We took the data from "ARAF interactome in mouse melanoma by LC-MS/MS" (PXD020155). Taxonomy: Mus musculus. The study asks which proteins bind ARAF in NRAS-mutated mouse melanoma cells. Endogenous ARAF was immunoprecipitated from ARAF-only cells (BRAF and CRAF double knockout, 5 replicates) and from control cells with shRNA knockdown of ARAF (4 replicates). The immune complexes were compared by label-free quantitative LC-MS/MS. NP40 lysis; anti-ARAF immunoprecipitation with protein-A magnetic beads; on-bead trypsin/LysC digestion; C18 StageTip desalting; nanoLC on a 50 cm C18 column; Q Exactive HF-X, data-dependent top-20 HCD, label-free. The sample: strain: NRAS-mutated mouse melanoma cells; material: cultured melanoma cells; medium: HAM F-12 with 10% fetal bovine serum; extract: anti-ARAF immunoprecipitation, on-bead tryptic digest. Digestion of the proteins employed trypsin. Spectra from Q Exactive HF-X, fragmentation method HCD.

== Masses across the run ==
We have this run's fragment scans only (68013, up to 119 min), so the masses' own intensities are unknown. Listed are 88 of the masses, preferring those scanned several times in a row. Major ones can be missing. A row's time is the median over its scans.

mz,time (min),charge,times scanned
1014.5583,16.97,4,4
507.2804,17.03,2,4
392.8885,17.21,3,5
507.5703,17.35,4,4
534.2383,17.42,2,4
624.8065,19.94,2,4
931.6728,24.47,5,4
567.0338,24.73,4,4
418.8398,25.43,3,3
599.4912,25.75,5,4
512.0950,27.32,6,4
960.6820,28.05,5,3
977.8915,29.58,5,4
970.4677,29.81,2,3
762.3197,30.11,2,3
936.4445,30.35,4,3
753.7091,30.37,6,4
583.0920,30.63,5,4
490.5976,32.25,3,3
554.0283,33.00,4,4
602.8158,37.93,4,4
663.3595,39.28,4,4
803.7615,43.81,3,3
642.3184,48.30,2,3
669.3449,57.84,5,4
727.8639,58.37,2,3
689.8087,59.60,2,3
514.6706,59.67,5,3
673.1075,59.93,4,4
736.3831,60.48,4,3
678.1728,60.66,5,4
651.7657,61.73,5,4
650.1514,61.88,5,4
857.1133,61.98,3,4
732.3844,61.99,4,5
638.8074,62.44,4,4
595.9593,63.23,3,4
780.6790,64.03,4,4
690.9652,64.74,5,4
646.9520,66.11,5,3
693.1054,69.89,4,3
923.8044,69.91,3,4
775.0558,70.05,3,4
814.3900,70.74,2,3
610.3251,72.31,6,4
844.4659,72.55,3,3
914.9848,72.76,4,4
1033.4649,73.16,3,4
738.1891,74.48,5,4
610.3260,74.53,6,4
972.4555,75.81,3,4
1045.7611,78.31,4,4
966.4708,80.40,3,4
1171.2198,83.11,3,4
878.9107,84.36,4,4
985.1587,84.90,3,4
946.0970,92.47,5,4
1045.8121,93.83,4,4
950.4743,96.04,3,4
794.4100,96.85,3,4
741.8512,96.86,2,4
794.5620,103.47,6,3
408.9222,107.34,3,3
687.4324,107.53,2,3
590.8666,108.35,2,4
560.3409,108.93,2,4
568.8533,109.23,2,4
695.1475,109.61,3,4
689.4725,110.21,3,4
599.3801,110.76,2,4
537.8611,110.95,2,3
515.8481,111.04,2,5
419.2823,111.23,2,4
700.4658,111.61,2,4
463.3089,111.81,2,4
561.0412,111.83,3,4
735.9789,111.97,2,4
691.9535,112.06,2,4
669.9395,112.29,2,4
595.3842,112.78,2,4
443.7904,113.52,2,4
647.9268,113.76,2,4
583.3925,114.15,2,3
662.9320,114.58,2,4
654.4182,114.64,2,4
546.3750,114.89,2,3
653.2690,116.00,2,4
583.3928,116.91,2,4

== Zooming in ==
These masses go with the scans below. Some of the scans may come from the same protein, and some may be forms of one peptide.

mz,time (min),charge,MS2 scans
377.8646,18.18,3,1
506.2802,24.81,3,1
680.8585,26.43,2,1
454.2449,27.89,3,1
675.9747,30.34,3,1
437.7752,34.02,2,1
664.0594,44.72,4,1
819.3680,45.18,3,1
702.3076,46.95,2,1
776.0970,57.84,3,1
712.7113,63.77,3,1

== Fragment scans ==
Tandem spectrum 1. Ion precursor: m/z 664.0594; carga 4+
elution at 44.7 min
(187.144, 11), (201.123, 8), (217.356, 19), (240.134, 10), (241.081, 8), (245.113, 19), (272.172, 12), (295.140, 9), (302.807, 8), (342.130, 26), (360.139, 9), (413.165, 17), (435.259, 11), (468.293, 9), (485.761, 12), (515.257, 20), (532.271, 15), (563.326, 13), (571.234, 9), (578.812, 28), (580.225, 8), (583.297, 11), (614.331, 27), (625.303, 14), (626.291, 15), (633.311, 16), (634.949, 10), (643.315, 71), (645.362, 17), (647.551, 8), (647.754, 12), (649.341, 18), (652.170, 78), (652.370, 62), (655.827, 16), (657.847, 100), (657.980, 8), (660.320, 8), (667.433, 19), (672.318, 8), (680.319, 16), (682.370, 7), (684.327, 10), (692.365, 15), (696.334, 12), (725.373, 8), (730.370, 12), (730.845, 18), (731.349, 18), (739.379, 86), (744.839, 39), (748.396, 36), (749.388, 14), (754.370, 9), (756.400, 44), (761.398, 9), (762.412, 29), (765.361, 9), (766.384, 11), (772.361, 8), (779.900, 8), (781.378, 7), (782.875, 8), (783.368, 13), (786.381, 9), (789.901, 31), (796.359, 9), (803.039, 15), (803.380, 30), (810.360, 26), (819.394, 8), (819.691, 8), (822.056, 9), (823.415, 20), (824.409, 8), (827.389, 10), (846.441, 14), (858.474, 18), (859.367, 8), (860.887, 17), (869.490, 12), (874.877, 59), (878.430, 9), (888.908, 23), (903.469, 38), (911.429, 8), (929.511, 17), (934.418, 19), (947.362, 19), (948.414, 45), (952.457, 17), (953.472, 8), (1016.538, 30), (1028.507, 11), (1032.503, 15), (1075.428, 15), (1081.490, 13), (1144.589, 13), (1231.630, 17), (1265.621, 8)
Leading candidate: (ac)-MNSSHSFNQTYSASVHSLGSTRGR
Reliability: probable
Lower-ranked matches: none close
From: Keratin, type I cytoskeletal 23 (Krt23, Q99PS0) (or a close relative), a common contaminant
Peak identities: y9^2+ = 485.76 | y11^2+ = 578.81 | b10-NH3^2+ = 580.23 | y12^2+ = 614.33 | y13-NH3^2+ = 649.34 | y13^2+ = 657.85 | y14-H2O^2+ = 730.37 | y20^3+ = 731.35 | y14^2+ = 739.38 | y15-NH3^2+ = 781.38 | y15^2+ = 789.90 | y23^3+ = 827.39 | b8 = 947.36 | b9 = 1075.43

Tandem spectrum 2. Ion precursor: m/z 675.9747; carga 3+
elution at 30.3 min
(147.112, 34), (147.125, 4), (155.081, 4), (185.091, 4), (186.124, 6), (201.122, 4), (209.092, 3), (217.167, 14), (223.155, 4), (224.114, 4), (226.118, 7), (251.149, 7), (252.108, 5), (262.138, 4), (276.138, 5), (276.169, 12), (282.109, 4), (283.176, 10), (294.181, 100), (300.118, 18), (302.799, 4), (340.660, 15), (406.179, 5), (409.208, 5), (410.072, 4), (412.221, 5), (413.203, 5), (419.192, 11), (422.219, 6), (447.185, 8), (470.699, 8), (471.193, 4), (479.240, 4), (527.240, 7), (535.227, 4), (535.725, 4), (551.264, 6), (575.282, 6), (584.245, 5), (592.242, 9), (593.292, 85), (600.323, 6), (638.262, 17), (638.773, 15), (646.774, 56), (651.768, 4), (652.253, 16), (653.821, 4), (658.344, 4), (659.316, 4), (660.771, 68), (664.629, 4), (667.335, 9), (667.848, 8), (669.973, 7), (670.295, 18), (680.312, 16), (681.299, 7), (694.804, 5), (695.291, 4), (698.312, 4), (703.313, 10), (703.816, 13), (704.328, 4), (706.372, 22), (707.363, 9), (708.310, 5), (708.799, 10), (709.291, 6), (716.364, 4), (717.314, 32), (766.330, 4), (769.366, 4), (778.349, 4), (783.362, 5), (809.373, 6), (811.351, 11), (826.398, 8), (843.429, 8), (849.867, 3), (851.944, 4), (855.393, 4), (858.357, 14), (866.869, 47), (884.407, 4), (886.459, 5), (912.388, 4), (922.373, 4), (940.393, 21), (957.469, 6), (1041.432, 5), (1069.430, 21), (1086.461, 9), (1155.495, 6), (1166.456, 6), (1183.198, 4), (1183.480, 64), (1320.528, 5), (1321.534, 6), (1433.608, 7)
Leading candidate: RHEQEMEENHLPSDFK
Reliability: secure
Lower-ranked matches: none close
From: Keratin, type I cytoskeletal 23 (Krt23, Q99PS0) (or a close relative), a common contaminant
Peak identities: y1 = 147.11 | internal PS = 185.09 | internal HL-CO = 223.16 | internal NH-CO = 224.11 | internal HL = 251.15 | internal NH = 252.11 | b4^2+ = 276.14 | y2-H2O = 276.17 | internal PSD-H2O = 282.11 | y2 = 294.18 | internal PSD = 300.12 | b5^2+ = 340.66 | b6^2+ = 406.18 | y3 = 409.21 | internal LPSD = 413.20 | y7^2+ = 422.22 | internal PSDF = 447.19 | b7^2+ = 470.70 | y8^2+ = 479.24 | b8^2+ = 535.23 | b8^2+ isotope = 535.73 | b4 = 551.26 | y5-H2O = 575.28 | b9^2+ = 592.24 | y5 = 593.29 | b10-H2O^2+ = 651.77 | b10-NH3^2+ = 652.25 | b10^2+ = 660.77 | parent-H2O^3+ = 669.97 | parent-NH3^3+ = 670.30 | b5 = 680.31 | y6 = 706.37 | b11-H2O^2+ = 708.31 | b11-NH3^2+ = 708.80 | b11^2+ = 717.31 | b6 = 811.35 | y7-NH3 = 826.40 | y7 = 843.43 | b14-NH3^2+ = 858.36 | b14^2+ = 866.87 | b7-H2O = 922.37 | b7 = 940.39 | y8 = 957.47 | b8 = 1069.43 | b9-NH3 = 1166.46 | b9 = 1183.48 | b10 = 1320.53 | b10 isotope = 1321.53 | b11 = 1433.61

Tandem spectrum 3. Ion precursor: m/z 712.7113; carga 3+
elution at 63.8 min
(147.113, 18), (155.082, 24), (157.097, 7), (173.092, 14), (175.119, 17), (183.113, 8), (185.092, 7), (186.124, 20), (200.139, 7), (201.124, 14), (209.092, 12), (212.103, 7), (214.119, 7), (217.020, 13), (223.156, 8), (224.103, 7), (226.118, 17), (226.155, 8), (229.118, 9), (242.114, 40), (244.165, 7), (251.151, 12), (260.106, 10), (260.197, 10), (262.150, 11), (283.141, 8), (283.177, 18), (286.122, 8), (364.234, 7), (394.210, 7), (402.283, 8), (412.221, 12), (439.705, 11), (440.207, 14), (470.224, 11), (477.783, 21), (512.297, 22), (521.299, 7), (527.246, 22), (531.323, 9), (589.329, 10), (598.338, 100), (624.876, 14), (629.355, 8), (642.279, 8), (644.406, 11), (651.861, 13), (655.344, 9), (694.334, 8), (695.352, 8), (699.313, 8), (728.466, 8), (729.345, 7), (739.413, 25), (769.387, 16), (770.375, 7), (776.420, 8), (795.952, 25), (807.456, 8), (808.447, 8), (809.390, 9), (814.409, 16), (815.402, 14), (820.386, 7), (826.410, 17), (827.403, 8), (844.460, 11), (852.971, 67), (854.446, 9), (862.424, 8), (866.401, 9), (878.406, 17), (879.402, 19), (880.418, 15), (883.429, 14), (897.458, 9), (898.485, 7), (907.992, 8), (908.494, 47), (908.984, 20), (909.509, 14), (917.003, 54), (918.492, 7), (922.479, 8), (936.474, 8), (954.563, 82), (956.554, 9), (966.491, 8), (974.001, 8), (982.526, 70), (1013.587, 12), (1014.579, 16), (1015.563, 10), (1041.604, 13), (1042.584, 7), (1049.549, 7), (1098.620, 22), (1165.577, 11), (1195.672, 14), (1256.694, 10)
Leading candidate: ATMQNLNDRLATYLEKVR
Reliability: secure
Lower-ranked matches: none close
From: Keratin, type I cytoskeletal 23 (Krt23, Q99PS0) (or a close relative), a common contaminant
Peak identities: b2-H2O = 155.08 | b2 = 173.09 | y1 = 175.12 | b3-H2O = 286.12 | y3 = 402.28 | y4 = 531.32 | y10^2+ = 624.88 | y5 = 644.41 | y12^2+ = 739.41 | y13^2+ = 795.95 | y14-NH3^2+ = 844.46 | y14^2+ = 852.97 | y15-H2O^2+ = 907.99 | y15-NH3^2+ = 908.49 | y15^2+ = 917.00 | y16-NH3^2+ = 974.00 | y16^2+ = 982.53

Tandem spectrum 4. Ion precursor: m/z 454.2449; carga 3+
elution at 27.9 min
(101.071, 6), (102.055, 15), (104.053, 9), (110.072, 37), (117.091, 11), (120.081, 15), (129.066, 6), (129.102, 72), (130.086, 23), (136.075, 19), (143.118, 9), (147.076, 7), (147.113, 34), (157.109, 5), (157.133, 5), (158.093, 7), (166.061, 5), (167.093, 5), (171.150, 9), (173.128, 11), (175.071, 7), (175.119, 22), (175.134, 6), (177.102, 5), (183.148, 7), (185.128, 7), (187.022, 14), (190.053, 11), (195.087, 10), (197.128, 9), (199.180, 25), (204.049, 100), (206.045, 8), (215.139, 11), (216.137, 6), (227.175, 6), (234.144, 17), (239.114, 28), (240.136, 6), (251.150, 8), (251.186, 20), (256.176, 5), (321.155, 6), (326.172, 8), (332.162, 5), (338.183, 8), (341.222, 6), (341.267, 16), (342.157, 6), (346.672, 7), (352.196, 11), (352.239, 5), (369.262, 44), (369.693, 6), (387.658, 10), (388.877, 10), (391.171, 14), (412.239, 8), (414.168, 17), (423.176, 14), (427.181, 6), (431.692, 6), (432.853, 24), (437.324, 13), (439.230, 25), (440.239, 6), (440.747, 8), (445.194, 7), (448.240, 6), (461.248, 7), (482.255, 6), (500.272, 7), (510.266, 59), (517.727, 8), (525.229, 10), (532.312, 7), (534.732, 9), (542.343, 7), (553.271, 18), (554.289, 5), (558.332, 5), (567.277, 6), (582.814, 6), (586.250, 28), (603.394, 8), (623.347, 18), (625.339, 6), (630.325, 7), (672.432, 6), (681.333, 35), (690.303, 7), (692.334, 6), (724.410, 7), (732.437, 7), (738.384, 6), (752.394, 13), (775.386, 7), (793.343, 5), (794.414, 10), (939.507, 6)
Leading candidate: THLEKEIATYR
Reliability: secure
Lower-ranked matches: none close
From: Keratin, type I cytoskeletal 23 (Krt23, Q99PS0) (or a close relative), a common contaminant
Peak identities: E immonium = 102.06 | H immonium = 110.07 | Y immonium = 136.08 | y1-H2O = 157.11 | y1-NH3 = 158.09 | y1 = 175.12 | b2 = 239.11 | y2-NH3 = 321.16 | y2 = 338.18 | b3 = 352.20 | b6^2+ = 369.69 | y3 = 439.23 | y7^2+ = 440.75 | parent-H2O^3+ = 448.24 | internal LEKE = 500.27 | y4 = 510.27 | y5 = 623.35 | b6 = 738.38 | y6 = 752.39

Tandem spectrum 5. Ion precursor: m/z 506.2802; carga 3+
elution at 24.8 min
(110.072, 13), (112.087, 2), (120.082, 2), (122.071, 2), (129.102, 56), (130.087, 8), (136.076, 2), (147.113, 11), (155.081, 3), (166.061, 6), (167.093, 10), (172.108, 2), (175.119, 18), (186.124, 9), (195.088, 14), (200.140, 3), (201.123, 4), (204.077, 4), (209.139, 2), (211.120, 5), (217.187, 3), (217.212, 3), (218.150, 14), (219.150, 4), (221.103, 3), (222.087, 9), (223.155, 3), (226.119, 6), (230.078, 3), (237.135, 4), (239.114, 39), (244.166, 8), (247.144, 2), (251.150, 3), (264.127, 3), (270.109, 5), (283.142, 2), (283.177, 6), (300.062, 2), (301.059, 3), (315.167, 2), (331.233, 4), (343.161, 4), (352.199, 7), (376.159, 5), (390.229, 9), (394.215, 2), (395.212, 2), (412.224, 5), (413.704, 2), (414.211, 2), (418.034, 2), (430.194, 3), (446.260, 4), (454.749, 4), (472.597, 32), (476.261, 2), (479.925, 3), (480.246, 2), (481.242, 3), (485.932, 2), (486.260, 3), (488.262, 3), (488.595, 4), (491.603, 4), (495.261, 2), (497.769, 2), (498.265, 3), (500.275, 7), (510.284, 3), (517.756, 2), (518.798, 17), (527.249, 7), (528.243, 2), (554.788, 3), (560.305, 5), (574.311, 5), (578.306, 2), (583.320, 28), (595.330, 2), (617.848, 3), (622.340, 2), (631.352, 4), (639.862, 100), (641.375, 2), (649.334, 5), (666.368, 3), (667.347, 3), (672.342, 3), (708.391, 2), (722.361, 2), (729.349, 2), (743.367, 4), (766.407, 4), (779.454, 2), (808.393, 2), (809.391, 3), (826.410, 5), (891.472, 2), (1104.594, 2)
Against scan 4, this peptide measures about 156.11 Da heavier. The peaks in common include that scan's b2, b3 and y1. Shifted by that mass, divided by the ion's charge: that scan's y3 to 595.33 (y4 here), y4 to 666.37 (y5 here), y5 to 779.45 (y6 here), y7^2+ to 518.80 (y8^2+ here).
Leading candidate: THLEKEIATYRR
Reliability: secure
Lower-ranked matches: none close
From: Keratin, type I cytoskeletal 23 (Krt23, Q99PS0) (or a close relative), a common contaminant
Peak identities: H immonium = 110.07 | R-NH3 immonium = 112.09 | Y immonium = 136.08 | y1 = 175.12 | a2 = 211.12 | b2-H2O = 221.10 | internal HL-CO = 223.16 | b2 = 239.11 | internal HL = 251.15 | b3 = 352.20 | y6^2+ = 390.23 | y7^2+ = 454.75 | y11^3+ = 472.60 | b4 = 481.24 | parent-H2O^3+ = 500.28 | y8-NH3^2+ = 510.28 | y8^2+ = 518.80 | y9-H2O^2+ = 574.31 | y4-NH3 = 578.31 | y9^2+ = 583.32 | y4 = 595.33 | y10-NH3^2+ = 631.35 | y10^2+ = 639.86 | y5 = 666.37 | y11^2+ = 708.39 | y6 = 779.45 | y7-NH3 = 891.47

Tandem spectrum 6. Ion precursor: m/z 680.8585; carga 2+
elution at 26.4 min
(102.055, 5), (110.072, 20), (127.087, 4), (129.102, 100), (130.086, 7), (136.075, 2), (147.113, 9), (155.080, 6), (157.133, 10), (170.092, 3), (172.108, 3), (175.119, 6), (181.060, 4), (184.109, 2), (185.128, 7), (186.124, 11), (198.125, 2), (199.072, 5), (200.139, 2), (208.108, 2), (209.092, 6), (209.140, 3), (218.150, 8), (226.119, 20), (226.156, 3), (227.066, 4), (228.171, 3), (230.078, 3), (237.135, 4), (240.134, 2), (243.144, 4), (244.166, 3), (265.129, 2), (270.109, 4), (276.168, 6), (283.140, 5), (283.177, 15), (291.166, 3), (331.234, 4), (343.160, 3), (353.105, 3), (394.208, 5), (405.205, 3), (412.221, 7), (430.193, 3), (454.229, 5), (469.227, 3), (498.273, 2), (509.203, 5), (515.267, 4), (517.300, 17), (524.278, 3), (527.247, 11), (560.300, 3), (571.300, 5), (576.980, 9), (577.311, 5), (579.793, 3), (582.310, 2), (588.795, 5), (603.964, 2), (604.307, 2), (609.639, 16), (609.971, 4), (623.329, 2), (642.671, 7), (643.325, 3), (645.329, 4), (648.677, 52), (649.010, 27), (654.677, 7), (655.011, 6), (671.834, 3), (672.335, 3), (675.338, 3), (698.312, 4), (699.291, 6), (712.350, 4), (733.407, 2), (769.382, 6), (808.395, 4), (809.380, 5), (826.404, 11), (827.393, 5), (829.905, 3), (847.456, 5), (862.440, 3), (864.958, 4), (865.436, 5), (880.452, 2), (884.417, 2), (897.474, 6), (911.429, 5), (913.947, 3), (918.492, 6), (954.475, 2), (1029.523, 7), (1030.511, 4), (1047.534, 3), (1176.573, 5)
Leading candidate: ALEEANSKLETR
Reliability: secure
Lower-ranked matches: none close
From: Keratin, type I cytoskeletal 23 (Krt23, Q99PS0) (or a close relative), a common contaminant
Peak identities: E immonium = 102.06 | a2 = 157.13 | y1 = 175.12 | b2 = 185.13 | y2 = 276.17 | y3 = 405.21 | y9-H2O^2+ = 515.27 | y9^2+ = 524.28 | y10-H2O^2+ = 579.79 | y10^2+ = 588.80 | y11^2+ = 645.33 | parent-H2O^2+ = 671.83 | parent-NH3^2+ = 672.34 | b7-NH3 = 698.31 | y6 = 733.41 | b8-NH3 = 826.40 | y7 = 847.46 | y8 = 918.49 | y9-H2O = 1029.52 | y9-NH3 = 1030.51 | y9 = 1047.53 | y10 = 1176.57

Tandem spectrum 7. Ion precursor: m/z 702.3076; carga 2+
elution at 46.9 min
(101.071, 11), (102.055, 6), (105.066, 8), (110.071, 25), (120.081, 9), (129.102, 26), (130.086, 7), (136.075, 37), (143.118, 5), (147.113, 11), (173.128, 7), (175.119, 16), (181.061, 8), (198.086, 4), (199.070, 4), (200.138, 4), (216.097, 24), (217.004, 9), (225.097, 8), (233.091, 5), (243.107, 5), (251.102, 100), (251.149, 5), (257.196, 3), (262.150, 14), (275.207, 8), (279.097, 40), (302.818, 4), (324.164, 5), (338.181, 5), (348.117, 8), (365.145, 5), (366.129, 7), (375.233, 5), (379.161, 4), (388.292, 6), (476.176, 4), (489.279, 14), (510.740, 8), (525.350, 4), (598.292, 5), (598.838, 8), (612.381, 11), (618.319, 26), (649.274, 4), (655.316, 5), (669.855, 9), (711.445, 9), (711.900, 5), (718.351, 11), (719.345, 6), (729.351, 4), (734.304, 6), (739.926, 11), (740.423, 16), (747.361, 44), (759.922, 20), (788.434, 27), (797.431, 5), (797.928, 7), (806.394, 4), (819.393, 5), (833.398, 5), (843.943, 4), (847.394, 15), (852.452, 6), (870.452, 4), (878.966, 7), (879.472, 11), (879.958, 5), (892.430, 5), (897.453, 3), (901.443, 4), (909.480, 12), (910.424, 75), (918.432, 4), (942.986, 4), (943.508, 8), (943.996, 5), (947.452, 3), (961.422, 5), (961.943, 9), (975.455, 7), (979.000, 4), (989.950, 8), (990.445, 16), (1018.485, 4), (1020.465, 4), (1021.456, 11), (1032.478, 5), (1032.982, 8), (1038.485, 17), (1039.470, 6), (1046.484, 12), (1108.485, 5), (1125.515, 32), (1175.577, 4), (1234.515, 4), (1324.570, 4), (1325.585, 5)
Leading candidate: DYSQYEENISR
Reliability: secure
Lower-ranked matches: none close
From: Keratin, type I cytoskeletal 23 (Krt23, Q99PS0) (or a close relative), a common contaminant
Peak identities: Q immonium = 101.07 | E immonium = 102.06 | Y immonium = 136.08 | y1 = 175.12 | internal SQ-H2O = 198.09 | internal SQ = 216.10 | a2 = 251.10 | y2 = 262.15 | b2 = 279.10 | b3-H2O = 348.12 | b3 = 366.13 | y3 = 375.23 | internal YSQ = 379.16 | b4-H2O = 476.18 | y4 = 489.28 | y8-H2O^2+ = 510.74 | y5 = 618.32 | y6-H2O = 729.35 | y6 = 747.36 | y7 = 910.42 | y8-H2O = 1020.47 | y8-NH3 = 1021.46 | y8 = 1038.49 | y9-NH3 = 1108.49 | y9 = 1125.52

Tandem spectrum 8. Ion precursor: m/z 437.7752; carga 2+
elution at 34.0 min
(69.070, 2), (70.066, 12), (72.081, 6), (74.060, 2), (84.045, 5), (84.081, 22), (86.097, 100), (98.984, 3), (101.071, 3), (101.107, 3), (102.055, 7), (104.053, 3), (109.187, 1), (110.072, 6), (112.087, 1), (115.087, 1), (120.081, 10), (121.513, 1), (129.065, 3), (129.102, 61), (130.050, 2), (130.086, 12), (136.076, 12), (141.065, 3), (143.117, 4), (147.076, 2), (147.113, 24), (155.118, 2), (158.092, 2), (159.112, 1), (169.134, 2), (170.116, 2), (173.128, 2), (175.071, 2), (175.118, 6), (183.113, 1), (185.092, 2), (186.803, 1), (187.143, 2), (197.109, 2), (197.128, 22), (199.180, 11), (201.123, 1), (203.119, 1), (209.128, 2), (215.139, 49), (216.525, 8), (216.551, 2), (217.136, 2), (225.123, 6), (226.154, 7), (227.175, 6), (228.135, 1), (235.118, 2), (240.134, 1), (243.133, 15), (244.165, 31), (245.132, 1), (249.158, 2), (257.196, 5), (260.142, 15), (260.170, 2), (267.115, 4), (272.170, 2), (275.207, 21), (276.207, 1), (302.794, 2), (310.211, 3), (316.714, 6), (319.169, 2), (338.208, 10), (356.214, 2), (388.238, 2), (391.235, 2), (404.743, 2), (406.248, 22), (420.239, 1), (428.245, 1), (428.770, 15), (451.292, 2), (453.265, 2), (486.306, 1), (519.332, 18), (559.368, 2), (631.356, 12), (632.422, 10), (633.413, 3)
Leading candidate: ELILMKK
Reliability: secure
Lower-ranked matches: none close
From: Keratin, type I cytoskeletal 23 (Krt23, Q99PS0) (or a close relative), a common contaminant
Peak identities: E-H2O immonium = 84.05 | K-NH3 immonium = 84.08 | L/I immonium = 86.10 | K immonium = 101.11 | a1 = 102.06 | M immonium = 104.05 | y1-H2O = 129.10 | y1-NH3 = 130.09 | y1 = 147.11 | internal LI-CO = 199.18 | a2 = 215.14 | internal LM-CO = 217.14 | b2-H2O = 225.12 | internal LI = 227.18 | b2 = 243.13 | internal LM = 245.13 | y2-H2O = 257.20 | internal MK = 260.14 | y4^2+ = 260.17 | y2 = 275.21 | y5^2+ = 316.71 | b3-H2O = 338.21 | b3 = 356.21 | y3-H2O = 388.24 | y3 = 406.25 | parent-H2O^2+ = 428.77 | b4-H2O = 451.29 | y4 = 519.33 | y5 = 632.42

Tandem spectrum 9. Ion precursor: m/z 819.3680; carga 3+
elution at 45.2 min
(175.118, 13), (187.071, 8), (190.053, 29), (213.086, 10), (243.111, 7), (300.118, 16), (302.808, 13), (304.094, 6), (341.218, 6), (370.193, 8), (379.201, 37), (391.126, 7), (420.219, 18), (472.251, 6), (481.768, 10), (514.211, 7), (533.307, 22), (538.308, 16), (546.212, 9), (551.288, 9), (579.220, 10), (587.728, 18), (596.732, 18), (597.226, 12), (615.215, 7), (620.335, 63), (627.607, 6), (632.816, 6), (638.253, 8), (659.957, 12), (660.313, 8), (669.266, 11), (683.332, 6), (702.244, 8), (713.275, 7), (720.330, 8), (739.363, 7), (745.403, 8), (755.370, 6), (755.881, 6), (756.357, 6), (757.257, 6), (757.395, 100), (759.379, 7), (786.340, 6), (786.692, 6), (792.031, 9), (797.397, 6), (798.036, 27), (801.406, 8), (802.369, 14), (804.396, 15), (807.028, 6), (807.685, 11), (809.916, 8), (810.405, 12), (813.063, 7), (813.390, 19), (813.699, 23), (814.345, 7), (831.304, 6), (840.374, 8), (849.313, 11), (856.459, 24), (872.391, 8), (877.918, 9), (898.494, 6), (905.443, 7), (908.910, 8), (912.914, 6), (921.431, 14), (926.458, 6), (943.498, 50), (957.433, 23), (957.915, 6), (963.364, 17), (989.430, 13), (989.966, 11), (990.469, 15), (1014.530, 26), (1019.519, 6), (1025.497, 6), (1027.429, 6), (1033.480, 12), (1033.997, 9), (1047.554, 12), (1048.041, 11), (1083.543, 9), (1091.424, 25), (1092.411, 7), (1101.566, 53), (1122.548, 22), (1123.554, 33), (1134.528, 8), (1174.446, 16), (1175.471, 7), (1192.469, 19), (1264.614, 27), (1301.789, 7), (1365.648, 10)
Leading candidate: (ac)-M(ox)NSSHSFNQTYSASVHSLGSTR
Reliability: secure
Lower-ranked matches: none close
From: Keratin, type I cytoskeletal 23 (Krt23, Q99PS0) (or a close relative), a common contaminant
Peak identities: y1 = 175.12 | b1 = 190.05 | b2 = 304.09 | y7-H2O^2+ = 370.19 | y7^2+ = 379.20 | b3 = 391.13 | y4 = 420.22 | y9^2+ = 472.25 | y5 = 533.31 | b9^2+ = 546.21 | y11^2+ = 551.29 | b10-H2O^2+ = 587.73 | b10^2+ = 596.73 | b5 = 615.22 | y6 = 620.34 | y12^2+ = 632.82 | b6-CH4SO = 638.25 | b11-H2O^2+ = 669.27 | y13^2+ = 683.33 | b6 = 702.24 | b12-NH3^2+ = 713.28 | y7 = 757.40 | parent-CH4SO^3+ = 798.04 | y15^2+ = 804.40 | parent-NH3^3+ = 813.70 | b7-H2O = 831.30 | b7 = 849.31 | y8 = 856.46 | y16^2+ = 877.92 | y17-NH3^2+ = 912.91 | y17^2+ = 921.43 | y9-NH3 = 926.46 | y9 = 943.50 | b8 = 963.36 | y18^2+ = 989.97 | y18^2+ isotope = 990.47 | y10 = 1014.53 | y19^2+ = 1033.48 | y11-H2O = 1083.54 | b9 = 1091.42 | y11 = 1101.57 | b10-H2O = 1174.45 | b10 = 1192.47 | y12 = 1264.61

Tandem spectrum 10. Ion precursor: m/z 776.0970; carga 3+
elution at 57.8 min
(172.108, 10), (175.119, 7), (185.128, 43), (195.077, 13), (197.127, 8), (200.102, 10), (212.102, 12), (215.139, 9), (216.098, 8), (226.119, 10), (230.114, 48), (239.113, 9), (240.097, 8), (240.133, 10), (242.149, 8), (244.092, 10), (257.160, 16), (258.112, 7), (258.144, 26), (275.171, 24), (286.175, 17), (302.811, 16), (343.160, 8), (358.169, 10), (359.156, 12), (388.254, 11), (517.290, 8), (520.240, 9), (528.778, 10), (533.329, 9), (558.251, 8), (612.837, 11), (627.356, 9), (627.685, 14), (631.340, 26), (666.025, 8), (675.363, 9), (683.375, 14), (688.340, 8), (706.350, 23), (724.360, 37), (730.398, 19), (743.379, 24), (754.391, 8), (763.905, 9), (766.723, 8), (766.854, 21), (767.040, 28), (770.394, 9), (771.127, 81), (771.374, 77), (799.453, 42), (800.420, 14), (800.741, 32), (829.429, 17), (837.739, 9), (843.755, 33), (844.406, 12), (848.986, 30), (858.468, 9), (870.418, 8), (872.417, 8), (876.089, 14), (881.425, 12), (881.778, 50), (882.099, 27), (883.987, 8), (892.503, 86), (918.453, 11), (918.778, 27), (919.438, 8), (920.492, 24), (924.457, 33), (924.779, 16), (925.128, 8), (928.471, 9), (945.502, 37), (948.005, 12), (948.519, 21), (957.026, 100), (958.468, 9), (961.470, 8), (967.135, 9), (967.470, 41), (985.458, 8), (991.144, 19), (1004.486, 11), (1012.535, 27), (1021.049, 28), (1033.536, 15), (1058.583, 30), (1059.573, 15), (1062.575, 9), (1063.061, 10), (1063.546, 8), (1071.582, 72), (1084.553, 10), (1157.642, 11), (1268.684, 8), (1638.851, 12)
Leading candidate: AITQESVNGRIVLSQVNEIQK
Reliability: secure
Lower-ranked matches: none close
From: Keratin, type I cytoskeletal 23 (Krt23, Q99PS0) (or a close relative), a common contaminant
Peak identities: b2 = 185.13 | y2-H2O = 257.16 | y2-NH3 = 258.14 | y2 = 275.17 | b3 = 286.18 | internal VNE = 343.16 | internal SVNG = 358.17 | internal TQE = 359.16 | y3 = 388.25 | y4 = 517.29 | b10^2+ = 528.78 | y11-NH3^2+ = 627.36 | y5 = 631.34 | y6 = 730.40 | y14^2+ = 799.45 | y15^2+ = 848.99 | y7 = 858.47 | y16-NH3^2+ = 883.99 | y16^2+ = 892.50 | y8-NH3 = 928.47 | y8 = 945.50 | y17-H2O^2+ = 948.01 | y17-NH3^2+ = 948.52 | y17^2+ = 957.03 | y18-NH3^2+ = 1012.54 | y18^2+ = 1021.05 | y9 = 1058.58 | y19-H2O^2+ = 1062.58 | y19-NH3^2+ = 1063.06 | y19^2+ = 1071.58 | y10 = 1157.64 | b12 = 1268.68

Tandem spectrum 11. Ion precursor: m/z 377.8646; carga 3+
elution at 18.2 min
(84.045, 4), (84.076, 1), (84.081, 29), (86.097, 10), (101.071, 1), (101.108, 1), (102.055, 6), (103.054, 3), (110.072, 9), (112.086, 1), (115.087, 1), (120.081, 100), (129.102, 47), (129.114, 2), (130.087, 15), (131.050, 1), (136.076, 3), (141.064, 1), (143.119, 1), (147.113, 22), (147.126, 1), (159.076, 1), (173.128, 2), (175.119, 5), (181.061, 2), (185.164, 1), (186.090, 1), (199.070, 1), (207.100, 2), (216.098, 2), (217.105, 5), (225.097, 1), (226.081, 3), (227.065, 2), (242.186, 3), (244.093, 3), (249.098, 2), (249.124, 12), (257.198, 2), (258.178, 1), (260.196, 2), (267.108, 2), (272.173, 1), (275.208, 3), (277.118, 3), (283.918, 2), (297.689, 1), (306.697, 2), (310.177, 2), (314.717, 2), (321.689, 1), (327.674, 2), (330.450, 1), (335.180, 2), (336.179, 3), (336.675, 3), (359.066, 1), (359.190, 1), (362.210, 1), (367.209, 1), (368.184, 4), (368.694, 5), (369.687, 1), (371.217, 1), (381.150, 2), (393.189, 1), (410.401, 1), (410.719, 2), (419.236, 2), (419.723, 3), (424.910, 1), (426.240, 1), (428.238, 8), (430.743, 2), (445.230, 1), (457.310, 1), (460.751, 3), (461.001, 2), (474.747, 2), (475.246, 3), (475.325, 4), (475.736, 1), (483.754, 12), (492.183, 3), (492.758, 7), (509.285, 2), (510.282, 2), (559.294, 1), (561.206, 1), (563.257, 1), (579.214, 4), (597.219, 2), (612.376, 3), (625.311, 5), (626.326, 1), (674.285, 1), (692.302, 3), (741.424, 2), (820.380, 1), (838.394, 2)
Leading candidate: FENEHSLKK
Reliability: secure
Lower-ranked matches: none close
From: Keratin, type I cytoskeletal 23 (Krt23, Q99PS0) (or a close relative), a common contaminant
Peak identities: E-H2O immonium = 84.05 | K-NH3 immonium = 84.08 | L/I immonium = 86.10 | K immonium = 101.11 | E immonium = 102.06 | H immonium = 110.07 | F immonium = 120.08 | y1-H2O = 129.10 | y1-NH3 = 130.09 | y1 = 147.11 | internal EN-CO = 216.10 | internal HS = 225.10 | internal EN-H2O = 226.08 | internal LK = 242.19 | internal EN = 244.09 | internal EH-H2O = 249.10 | a2 = 249.12 | y2-H2O = 257.20 | y2-NH3 = 258.18 | internal EH = 267.11 | y2 = 275.21 | b2 = 277.12 | y5-H2O^2+ = 297.69 | y5^2+ = 306.70 | y6-H2O^2+ = 362.21 | y6^2+ = 371.22 | internal NEH = 381.15 | y7-H2O^2+ = 419.24 | y7-NH3^2+ = 419.72 | y7^2+ = 428.24 | y4-H2O = 457.31 | y4 = 475.33 | y8-H2O^2+ = 483.75 | y8^2+ = 492.76 | y6 = 741.42

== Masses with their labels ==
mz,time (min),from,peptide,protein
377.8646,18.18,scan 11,FENEHSLKK,"Krt23 (or a close relative), a contaminant"
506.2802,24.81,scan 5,THLEKEIATYRR,"Krt23 (or a close relative), a contaminant"
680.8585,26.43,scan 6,ALEEANSKLETR,"Krt23 (or a close relative), a contaminant"
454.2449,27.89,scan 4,THLEKEIATYR,"Krt23 (or a close relative), a contaminant"
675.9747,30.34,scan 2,RHEQEMEENHLPSDFK,"Krt23 (or a close relative), a contaminant"
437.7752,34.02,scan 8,ELILMKK,"Krt23 (or a close relative), a contaminant"
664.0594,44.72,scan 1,(ac)-MNSSHSFNQTYSASVHSLGSTRGR,"Krt23 (or a close relative), a contaminant"
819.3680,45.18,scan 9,(ac)-M(ox)NSSHSFNQTYSASVHSLGSTR,"Krt23 (or a close relative), a contaminant"
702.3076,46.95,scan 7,DYSQYEENISR,"Krt23 (or a close relative), a contaminant"
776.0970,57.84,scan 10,AITQESVNGRIVLSQVNEIQK,"Krt23 (or a close relative), a contaminant"
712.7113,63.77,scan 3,ATMQNLNDRLATYLEKVR,"Krt23 (or a close relative), a contaminant"

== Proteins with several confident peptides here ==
- Scans 1, 2, 3, 4, 5, 6, 7, 8, 9, 10 and 11: 11 peptides of Keratin, type I cytoskeletal 23 (Krt23, Q99PS0), a common contaminant. These scans cover residues 1-24, 74-103, 118-128, 161-169, 202-224, 362-373 and 400-420 of its 422 residues.